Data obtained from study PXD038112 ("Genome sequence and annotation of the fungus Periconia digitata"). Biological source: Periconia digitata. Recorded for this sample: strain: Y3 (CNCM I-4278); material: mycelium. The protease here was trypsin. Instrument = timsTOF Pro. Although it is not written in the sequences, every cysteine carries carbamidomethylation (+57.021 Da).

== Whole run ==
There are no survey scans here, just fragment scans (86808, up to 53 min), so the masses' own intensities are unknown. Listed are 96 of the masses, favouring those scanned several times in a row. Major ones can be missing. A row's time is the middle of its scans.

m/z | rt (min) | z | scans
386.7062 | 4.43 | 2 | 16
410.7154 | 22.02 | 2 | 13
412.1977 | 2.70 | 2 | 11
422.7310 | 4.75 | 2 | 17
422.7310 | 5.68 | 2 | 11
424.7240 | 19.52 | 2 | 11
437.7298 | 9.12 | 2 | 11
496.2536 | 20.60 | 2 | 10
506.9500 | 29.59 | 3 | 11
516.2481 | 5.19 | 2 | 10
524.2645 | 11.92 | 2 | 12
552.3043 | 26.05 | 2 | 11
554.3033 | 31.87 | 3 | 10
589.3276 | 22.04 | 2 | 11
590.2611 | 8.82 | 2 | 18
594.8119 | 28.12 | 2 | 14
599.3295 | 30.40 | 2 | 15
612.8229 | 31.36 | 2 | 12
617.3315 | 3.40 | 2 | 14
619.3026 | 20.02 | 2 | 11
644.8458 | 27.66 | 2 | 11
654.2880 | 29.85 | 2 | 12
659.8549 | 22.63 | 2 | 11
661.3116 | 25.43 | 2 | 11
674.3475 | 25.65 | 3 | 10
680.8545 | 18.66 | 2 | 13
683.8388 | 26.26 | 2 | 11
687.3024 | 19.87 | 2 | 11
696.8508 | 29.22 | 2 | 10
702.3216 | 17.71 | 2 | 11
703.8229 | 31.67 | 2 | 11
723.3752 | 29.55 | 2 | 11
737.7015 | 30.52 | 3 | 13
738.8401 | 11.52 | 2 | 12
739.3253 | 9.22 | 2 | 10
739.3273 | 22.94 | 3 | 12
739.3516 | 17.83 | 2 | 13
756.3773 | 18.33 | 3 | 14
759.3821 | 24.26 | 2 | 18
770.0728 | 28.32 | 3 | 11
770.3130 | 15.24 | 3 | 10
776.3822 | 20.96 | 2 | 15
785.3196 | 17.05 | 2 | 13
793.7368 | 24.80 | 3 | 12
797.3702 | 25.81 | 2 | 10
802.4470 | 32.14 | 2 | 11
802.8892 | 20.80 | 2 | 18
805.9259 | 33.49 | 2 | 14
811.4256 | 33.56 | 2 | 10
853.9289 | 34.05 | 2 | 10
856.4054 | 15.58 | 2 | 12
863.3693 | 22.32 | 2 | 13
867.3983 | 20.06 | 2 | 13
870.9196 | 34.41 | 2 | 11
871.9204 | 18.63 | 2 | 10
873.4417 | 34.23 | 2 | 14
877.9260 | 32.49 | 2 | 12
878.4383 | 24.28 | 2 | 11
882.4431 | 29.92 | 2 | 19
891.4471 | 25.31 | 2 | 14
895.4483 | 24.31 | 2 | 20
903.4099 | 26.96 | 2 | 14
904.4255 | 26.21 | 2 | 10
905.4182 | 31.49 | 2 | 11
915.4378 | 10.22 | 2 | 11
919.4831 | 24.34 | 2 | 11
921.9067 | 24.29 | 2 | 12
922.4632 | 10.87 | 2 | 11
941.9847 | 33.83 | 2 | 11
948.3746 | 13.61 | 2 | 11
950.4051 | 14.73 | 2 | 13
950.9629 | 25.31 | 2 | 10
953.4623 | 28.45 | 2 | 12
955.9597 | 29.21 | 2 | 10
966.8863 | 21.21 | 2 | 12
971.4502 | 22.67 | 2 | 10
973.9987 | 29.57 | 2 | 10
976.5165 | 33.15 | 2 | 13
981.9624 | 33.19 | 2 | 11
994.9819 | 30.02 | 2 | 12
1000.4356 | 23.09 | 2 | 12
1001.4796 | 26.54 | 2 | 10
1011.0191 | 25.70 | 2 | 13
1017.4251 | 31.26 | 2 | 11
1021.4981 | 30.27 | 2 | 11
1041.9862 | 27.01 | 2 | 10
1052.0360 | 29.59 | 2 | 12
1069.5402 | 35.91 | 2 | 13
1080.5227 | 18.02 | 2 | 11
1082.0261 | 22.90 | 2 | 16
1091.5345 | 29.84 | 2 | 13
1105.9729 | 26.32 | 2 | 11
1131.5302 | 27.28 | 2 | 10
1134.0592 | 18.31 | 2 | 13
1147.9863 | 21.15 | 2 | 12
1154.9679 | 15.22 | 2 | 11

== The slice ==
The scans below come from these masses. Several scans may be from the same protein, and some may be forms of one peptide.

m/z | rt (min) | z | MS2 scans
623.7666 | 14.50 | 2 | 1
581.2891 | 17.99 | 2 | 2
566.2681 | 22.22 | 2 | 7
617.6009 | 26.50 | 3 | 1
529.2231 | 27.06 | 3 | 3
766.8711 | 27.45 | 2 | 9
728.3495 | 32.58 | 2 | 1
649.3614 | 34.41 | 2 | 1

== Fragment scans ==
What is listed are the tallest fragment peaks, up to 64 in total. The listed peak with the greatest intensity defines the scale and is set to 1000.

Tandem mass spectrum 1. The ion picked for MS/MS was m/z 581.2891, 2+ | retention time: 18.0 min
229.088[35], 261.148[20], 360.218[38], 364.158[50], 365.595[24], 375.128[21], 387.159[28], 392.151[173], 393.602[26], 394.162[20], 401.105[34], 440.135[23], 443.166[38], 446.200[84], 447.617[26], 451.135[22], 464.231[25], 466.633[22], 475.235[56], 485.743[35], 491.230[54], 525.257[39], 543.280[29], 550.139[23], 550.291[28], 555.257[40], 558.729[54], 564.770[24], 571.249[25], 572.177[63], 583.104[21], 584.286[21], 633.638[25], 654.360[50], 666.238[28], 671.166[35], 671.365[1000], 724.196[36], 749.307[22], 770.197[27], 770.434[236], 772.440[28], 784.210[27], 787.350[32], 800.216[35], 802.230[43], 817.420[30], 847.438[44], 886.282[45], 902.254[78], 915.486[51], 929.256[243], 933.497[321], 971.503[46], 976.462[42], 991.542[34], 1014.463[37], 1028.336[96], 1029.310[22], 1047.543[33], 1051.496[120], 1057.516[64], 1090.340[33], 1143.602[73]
Potential peptides:
#1 NNYVPVDVNK: 99%
Protein: Dihydroxyacetone kinase (PDIGIT_LOCUS14525, A0A9W4XR92)
Fragment ions: 360.218 -> y3, 671.365 -> y6, 770.434 -> y7, 933.497 -> y8, 1047.543 -> y9, 229.088 -> b2, 392.151 -> b3, 491.230 -> b4, 915.486 -> y8-H2O, 375.128 -> b3-NH3, 571.249 -> b5-NH3, 364.158 -> a3

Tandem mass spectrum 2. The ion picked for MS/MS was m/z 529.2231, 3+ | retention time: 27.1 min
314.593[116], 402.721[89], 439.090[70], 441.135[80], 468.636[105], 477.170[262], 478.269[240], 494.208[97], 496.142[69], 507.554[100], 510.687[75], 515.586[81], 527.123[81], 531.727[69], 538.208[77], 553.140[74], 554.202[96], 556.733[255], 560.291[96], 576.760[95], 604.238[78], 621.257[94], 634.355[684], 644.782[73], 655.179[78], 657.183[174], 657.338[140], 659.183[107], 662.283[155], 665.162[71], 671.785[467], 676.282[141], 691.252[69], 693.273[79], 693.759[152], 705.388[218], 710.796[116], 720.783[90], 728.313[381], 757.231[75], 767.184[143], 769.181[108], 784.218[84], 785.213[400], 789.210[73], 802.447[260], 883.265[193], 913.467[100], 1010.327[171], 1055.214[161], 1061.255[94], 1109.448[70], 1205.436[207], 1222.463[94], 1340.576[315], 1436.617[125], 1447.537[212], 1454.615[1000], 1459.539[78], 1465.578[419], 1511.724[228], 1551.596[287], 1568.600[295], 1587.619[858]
Potential peptides:
#1 MNVEQEPAGVLMSK plus an iron(III) ion in place of three protons (+52.911 Da), site not determined: 90%
Protein: Glycine cleavage system H protein (PDIGIT_LOCUS14417, A0A9W4XRS4)
Fragment ions: 478.269 -> y4, 634.355 -> y6, 705.388 -> y7, 802.447 -> y8, 621.257 -> y11++, 1340.576 -> y12, 1454.615 -> y13, 527.123 -> b4, 655.179 -> b5, 784.218 -> b6, 913.467 -> y9-H2O, 662.283 -> y12-NH3++, 1436.617 -> y13-H2O, 767.184 -> b6-NH3

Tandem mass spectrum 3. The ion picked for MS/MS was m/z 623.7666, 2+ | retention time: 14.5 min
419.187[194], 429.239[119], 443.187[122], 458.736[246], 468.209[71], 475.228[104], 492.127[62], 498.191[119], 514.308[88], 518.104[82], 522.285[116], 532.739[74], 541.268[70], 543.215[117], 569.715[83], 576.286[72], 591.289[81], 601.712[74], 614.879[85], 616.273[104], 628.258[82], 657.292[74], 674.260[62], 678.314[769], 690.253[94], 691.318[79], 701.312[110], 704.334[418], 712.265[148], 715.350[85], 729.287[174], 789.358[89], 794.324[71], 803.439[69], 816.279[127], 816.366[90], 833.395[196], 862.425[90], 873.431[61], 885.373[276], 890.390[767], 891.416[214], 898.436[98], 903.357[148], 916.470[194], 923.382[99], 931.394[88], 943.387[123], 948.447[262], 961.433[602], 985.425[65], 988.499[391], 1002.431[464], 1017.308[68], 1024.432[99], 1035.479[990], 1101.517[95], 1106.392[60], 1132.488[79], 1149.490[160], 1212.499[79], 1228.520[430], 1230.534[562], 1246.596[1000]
Potential peptides:
#1 NGNAGEWVDER: 99%
Protein: Alpha/beta hydrolase fold-3 domain-containing protein (PDIGIT_LOCUS13023, A0A9W4XPU2)
Fragment ions: 419.187 -> y3, 704.334 -> y5, 890.390 -> y7, 961.433 -> y8, 1132.488 -> y10, 543.215 -> b6, 729.287 -> b7, 943.387 -> b9, 712.265 -> b7-NH3

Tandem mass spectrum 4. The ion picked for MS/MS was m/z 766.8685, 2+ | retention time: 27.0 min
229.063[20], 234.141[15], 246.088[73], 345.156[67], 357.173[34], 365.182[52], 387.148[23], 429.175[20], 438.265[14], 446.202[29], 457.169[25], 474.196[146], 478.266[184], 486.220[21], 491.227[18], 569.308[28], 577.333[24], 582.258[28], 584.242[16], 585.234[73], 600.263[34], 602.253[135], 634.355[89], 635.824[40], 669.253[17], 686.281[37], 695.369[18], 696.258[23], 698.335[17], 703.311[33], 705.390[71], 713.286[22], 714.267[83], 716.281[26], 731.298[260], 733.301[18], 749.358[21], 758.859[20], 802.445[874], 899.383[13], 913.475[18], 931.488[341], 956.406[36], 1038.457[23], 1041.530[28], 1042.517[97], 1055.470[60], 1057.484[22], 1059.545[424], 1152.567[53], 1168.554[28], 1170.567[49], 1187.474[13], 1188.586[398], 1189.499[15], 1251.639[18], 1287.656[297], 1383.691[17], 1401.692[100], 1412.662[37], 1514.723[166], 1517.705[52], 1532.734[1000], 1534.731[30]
Against scan 2, this peptide measures about 52.93 Da lighter. Recurring here: scan 2's y4, y6, y7 and y8. Shifted by that mass: that scan's b4 to 474.196, b5 to 602.253, b6 to 731.298, y12 to 1287.656, y13 to 1401.692.
Potential peptides:
#1 MNVEQEPAGVLMSK: 99%
Protein: Glycine cleavage system H protein (PDIGIT_LOCUS14417, A0A9W4XRS4)
Fragment ions: 234.141 -> y2, 365.182 -> y3, 478.266 -> y4, 577.333 -> y5, 634.355 -> y6, 705.390 -> y7, 802.445 -> y8, 931.488 -> y9, 1059.545 -> y10, 1188.586 -> y11, 1287.656 -> y12, 1401.692 -> y13, 246.088 -> b2, 345.156 -> b3, 474.196 -> b4, 602.253 -> b5, 731.298 -> b6, 899.383 -> b8, 956.406 -> b9, 1055.470 -> b10, 1168.554 -> b11, 913.475 -> y9-H2O, 1041.530 -> y10-H2O, 1042.517 -> y10-NH3, 1170.567 -> y11-H2O, 635.824 -> y12-NH3++, 1383.691 -> y13-H2O, 229.063 -> b2-NH3, 457.169 -> b4-NH3, 584.242 -> b5-H2O, 585.234 -> b5-NH3, 713.286 -> b6-H2O, 714.267 -> b6-NH3, 1038.457 -> b10-NH3, 446.202 -> a4, 1532.734 -> precursor, 357.173 -> int. VEQ, 387.148 -> int. EQE, 438.265 -> int. PAGVL, 569.308 -> int. PAGVLM

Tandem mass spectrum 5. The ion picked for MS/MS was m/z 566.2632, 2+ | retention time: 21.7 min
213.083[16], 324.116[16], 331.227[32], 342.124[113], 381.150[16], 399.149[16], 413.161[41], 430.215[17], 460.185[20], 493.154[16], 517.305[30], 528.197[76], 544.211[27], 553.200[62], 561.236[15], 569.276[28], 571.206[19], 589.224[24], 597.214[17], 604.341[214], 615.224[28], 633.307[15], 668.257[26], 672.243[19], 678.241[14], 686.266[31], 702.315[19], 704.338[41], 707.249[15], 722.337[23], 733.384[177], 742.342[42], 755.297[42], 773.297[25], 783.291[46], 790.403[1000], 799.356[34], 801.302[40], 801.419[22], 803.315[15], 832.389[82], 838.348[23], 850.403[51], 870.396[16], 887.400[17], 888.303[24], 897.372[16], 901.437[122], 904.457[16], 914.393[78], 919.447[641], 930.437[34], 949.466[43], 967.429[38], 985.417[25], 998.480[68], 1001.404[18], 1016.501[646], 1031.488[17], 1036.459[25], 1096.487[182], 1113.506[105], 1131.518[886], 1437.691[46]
Potential peptides:
#1 DPEGESWIAK: 99%
Protein: Glycine cleavage system H protein (PDIGIT_LOCUS14417, A0A9W4XRS4)
Fragment ions: 331.227 -> y3, 517.305 -> y4, 604.341 -> y5, 733.384 -> y6, 790.403 -> y7, 919.447 -> y8, 1016.501 -> y9, 213.083 -> b2, 342.124 -> b3, 399.149 -> b4, 528.197 -> b5, 615.224 -> b6, 801.302 -> b7, 914.393 -> b8, 985.417 -> b9, 901.437 -> y8-H2O, 998.480 -> y9-H2O, 324.116 -> b3-H2O, 597.214 -> b6-H2O, 783.291 -> b7-H2O, 1131.518 -> precursor, 413.161 -> int. PEGE

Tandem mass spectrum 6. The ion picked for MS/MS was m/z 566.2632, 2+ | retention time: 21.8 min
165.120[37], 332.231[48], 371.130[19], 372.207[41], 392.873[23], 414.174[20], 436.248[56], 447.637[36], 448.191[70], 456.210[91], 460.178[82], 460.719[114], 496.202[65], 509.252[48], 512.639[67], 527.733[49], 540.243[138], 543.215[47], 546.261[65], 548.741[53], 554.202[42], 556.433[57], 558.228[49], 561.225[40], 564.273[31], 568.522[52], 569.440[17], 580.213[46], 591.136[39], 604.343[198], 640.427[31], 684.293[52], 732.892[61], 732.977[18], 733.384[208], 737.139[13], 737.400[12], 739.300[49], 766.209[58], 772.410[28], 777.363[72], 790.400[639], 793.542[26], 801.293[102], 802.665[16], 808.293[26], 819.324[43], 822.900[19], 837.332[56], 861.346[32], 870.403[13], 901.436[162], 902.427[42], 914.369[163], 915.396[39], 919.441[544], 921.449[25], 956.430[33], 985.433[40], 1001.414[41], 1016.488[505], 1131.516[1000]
Same precursor as scan 5 and at about the same time. Recurring here: scan 5's b7, b9, y5, y6, y7, y8 and y9.
Potential peptides:
#1 DPEGESWIAK: 99%
Protein: Glycine cleavage system H protein (PDIGIT_LOCUS14417, A0A9W4XRS4)
Fragment ions: 604.343 -> y5, 733.384 -> y6, 790.400 -> y7, 919.441 -> y8, 1016.488 -> y9, 801.293 -> b7, 914.369 -> b8, 985.433 -> b9, 772.410 -> y7-H2O, 901.436 -> y8-H2O, 902.427 -> y8-NH3, 1131.516 -> precursor, 460.178 -> int. GESW

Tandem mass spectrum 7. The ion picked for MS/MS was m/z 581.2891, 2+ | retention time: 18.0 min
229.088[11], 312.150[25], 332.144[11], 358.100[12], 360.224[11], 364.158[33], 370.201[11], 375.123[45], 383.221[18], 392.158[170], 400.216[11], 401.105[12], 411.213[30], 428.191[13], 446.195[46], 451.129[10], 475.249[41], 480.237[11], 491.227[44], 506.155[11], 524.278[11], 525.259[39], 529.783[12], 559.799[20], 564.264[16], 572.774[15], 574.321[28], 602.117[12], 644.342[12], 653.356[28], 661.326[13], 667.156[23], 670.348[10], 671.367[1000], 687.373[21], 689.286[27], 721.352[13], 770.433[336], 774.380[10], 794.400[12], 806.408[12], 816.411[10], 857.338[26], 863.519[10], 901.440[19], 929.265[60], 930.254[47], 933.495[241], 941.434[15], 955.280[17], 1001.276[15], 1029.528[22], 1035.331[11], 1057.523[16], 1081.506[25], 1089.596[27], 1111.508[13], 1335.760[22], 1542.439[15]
The same precursor as scan 1 and at about the same time. Recurring here: that scan's b3, b4, y3, y6, y7 and y8.
Potential peptides:
#1 NNYVPVDVNK: 99%
Protein: Dihydroxyacetone kinase (PDIGIT_LOCUS14525, A0A9W4XR92)
Fragment ions: 360.224 -> y3, 475.249 -> y4, 574.321 -> y5, 671.367 -> y6, 770.433 -> y7, 933.495 -> y8, 524.278 -> y9++, 392.158 -> b3, 491.227 -> b4, 901.440 -> b8, 653.356 -> y6-H2O, 1029.528 -> y9-H2O, 375.123 -> b3-NH3, 364.158 -> a3, 572.774 -> precursor-NH3++

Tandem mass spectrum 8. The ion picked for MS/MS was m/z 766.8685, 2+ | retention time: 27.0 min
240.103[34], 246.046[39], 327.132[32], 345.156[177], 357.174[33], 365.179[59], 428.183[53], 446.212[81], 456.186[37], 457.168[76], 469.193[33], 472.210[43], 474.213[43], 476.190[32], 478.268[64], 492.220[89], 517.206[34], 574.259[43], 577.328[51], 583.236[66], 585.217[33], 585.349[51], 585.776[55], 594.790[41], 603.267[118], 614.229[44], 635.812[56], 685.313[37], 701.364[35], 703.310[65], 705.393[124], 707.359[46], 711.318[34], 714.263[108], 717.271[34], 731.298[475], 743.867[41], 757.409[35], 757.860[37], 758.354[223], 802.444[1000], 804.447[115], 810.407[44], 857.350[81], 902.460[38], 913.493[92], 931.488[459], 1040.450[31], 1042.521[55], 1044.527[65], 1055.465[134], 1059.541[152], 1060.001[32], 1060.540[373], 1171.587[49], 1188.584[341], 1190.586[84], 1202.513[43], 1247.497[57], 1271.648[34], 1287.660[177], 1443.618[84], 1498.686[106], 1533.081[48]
Same precursor as scan 4 and at about the same time. The peaks in common include that scan's y4, y5, y7, y8, y9, y10, y11 and y12.
Potential peptides:
#1 MNVEQEPAGVLMSK: 99%
Protein: Glycine cleavage system H protein (PDIGIT_LOCUS14417, A0A9W4XRS4)
Fragment ions: 365.179 -> y3, 478.268 -> y4, 577.328 -> y5, 705.393 -> y7, 802.444 -> y8, 931.488 -> y9, 1059.541 -> y10, 1188.584 -> y11, 594.790 -> y11++, 1287.660 -> y12, 701.364 -> y13++, 345.156 -> b3, 731.298 -> b6, 1055.465 -> b10, 913.493 -> y9-H2O, 1042.521 -> y10-NH3, 635.812 -> y12-NH3++, 456.186 -> b4-H2O, 457.168 -> b4-NH3, 714.263 -> b6-NH3, 757.860 -> precursor-H2O++, 758.354 -> precursor-NH3++, 357.174 -> int. VEQ

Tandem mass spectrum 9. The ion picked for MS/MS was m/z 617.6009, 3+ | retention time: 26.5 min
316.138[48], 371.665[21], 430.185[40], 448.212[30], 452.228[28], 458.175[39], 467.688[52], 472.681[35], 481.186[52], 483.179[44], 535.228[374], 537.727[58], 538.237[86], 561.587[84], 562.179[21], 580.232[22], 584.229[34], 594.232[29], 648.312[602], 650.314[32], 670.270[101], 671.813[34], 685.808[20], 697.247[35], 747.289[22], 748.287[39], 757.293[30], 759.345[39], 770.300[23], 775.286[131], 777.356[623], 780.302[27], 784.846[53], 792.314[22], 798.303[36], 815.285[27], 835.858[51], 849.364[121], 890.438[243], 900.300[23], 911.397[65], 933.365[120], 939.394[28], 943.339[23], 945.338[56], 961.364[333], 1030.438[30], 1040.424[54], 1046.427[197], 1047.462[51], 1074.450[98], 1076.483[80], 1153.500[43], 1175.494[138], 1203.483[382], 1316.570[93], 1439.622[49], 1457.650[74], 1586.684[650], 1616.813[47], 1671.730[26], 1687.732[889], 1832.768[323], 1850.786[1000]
Potential peptides:
#1 YTEDHEWIELSEDGK: 99%
Protein: Glycine cleavage system H protein (PDIGIT_LOCUS14417, A0A9W4XRS4)
Fragment ions: 535.228 -> y5, 648.312 -> y6, 777.356 -> y7, 890.438 -> y8, 671.813 -> y11++, 1457.650 -> y12, 1586.684 -> y13, 1687.732 -> y14, 775.286 -> b6, 961.364 -> b7, 481.186 -> b7++, 1074.450 -> b8, 537.727 -> b8++, 1203.483 -> b9, 1316.570 -> b10, 430.185 -> y4-H2O, 759.345 -> y7-H2O, 1439.622 -> y12-H2O, 784.846 -> y13-H2O++, 835.858 -> y14-NH3++, 943.339 -> b7-H2O, 747.289 -> a6, 933.365 -> a7, 1175.494 -> a9, 1850.786 -> precursor, 483.179 -> int. TEDH

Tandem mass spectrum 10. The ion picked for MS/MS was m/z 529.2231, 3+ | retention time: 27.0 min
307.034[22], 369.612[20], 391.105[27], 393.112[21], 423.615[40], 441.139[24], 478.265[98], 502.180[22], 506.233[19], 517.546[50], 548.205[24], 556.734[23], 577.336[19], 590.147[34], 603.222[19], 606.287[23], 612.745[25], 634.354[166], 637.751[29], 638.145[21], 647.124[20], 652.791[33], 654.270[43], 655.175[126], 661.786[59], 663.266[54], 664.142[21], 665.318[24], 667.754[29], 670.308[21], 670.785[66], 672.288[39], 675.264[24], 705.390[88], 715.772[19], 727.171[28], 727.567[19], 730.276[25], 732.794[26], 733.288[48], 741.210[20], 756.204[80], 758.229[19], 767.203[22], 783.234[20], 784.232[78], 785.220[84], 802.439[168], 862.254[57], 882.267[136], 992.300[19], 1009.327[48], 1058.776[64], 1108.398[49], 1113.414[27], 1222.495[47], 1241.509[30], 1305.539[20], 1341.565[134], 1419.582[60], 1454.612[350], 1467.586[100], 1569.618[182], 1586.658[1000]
The same precursor as scan 2 and at about the same time. A modification may sit on another residue here, which would move the fragments between the two sites. The peaks in common include that scan's y4, y6, y7, y8 and y13.
Potential peptides:
#1 MNVEQEPAGVLMSK with an iron(III) ion in place of three protons (+52.911 Da); the site is not settled: 90%
Protein: Glycine cleavage system H protein (PDIGIT_LOCUS14417, A0A9W4XRS4)
Fragment ions: 478.265 -> y4, 577.336 -> y5, 634.354 -> y6, 705.390 -> y7, 802.439 -> y8, 556.734 -> y10++, 1241.509 -> y11, 670.785 -> y12++, 1454.612 -> y13, 1009.327 -> b9, 1108.398 -> b10, 612.745 -> y11-NH3++, 661.786 -> y12-H2O++, 767.203 -> b6-NH3, 992.300 -> b9-NH3

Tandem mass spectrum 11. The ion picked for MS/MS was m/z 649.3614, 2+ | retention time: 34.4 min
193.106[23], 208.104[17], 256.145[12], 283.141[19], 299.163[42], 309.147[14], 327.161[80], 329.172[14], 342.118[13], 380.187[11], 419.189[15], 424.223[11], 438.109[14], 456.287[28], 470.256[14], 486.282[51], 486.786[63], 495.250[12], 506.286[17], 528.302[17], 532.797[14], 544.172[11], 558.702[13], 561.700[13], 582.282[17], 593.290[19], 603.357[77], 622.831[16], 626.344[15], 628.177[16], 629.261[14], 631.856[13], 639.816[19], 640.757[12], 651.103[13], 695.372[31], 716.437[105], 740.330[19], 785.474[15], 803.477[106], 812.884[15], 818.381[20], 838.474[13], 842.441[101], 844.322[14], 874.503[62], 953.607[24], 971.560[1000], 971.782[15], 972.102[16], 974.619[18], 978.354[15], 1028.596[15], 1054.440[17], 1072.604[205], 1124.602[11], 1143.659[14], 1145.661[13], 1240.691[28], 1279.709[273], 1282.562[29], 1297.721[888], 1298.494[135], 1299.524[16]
Potential peptides:
#1 GPATPASLFPALR: 99%
Protein: Dihydroxyacetone kinase (PDIGIT_LOCUS14525, A0A9W4XR92)
Fragment ions: 456.287 -> y4, 603.357 -> y5, 716.437 -> y6, 803.477 -> y7, 874.503 -> y8, 971.560 -> y9, 486.282 -> y9++, 1072.604 -> y10, 1143.659 -> y11, 1240.691 -> y12, 327.161 -> b4, 424.223 -> b5, 495.250 -> b6, 582.282 -> b7, 695.372 -> b8, 842.441 -> b9, 528.302 -> y10-NH3++, 208.104 -> b3-H2O, 309.147 -> b4-H2O, 1297.721 -> precursor

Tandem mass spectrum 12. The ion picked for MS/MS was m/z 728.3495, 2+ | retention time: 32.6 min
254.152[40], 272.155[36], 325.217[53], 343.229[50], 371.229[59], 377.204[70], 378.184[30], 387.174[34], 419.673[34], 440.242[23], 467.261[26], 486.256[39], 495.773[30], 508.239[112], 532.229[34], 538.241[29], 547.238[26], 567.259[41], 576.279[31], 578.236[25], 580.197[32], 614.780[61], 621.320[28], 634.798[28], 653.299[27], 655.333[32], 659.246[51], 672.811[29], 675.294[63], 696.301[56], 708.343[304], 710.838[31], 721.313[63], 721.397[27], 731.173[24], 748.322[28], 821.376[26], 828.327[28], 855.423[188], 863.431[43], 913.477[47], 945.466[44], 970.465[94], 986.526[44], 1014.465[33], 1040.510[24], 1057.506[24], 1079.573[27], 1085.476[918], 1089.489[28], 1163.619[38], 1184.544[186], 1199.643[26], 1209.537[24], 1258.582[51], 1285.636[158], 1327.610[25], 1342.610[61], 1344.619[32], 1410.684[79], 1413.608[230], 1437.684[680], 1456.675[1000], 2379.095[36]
Potential peptides:
#1 LGTVDDFSLMETK: 99%
Protein: CENP-V/GFA domain-containing protein (PDIGIT_LOCUS633, A0A9W4U1C4)
Fragment ions: 377.204 -> y3, 508.239 -> y4, 621.320 -> y5, 708.343 -> y6, 855.423 -> y7, 970.465 -> y8, 1085.476 -> y9, 1184.544 -> y10, 1342.610 -> y12, 272.155 -> b3, 371.229 -> b4, 486.256 -> b5, 634.798 -> y11-NH3++, 254.152 -> b3-H2O

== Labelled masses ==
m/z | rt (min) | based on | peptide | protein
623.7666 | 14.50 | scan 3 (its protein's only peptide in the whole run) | NGNAGEWVDER | Alpha/beta hydrolase fold-3 domain-containing protein (A0A9W4XPU2) (rests on one peptide)
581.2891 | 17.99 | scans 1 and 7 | NNYVPVDVNK | Dihydroxyacetone kinase (A0A9W4XR92)
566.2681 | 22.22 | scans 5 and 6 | DPEGESWIAK | Glycine cleavage system H protein (A0A9W4XRS4)
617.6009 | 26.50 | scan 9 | YTEDHEWIELSEDGK | Glycine cleavage system H protein (A0A9W4XRS4)
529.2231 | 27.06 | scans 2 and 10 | MNVEQEPAGVLMSK plus an iron(III) ion in place of three protons (+52.911 Da), site not determined | Glycine cleavage system H protein (A0A9W4XRS4)
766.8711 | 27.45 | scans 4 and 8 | MNVEQEPAGVLMSK | Glycine cleavage system H protein (A0A9W4XRS4)
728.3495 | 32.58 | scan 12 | LGTVDDFSLMETK | CENP-V/GFA domain-containing protein (A0A9W4U1C4)
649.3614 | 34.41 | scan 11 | GPATPASLFPALR | Dihydroxyacetone kinase (A0A9W4XR92)

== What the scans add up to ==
- Scans 1, 7 and 11: 2 peptides of Dihydroxyacetone kinase (PDIGIT_LOCUS14525, A0A9W4XR92). These scans cover residues 351-360 and 382-394 of its 595 residues.
- Scans 2, 4, 5, 6, 8, 9 and 10: 3 peptides of Glycine cleavage system H protein (PDIGIT_LOCUS14417, A0A9W4XRS4). These scans cover residues 27-41 and 110-133 of its 143 residues.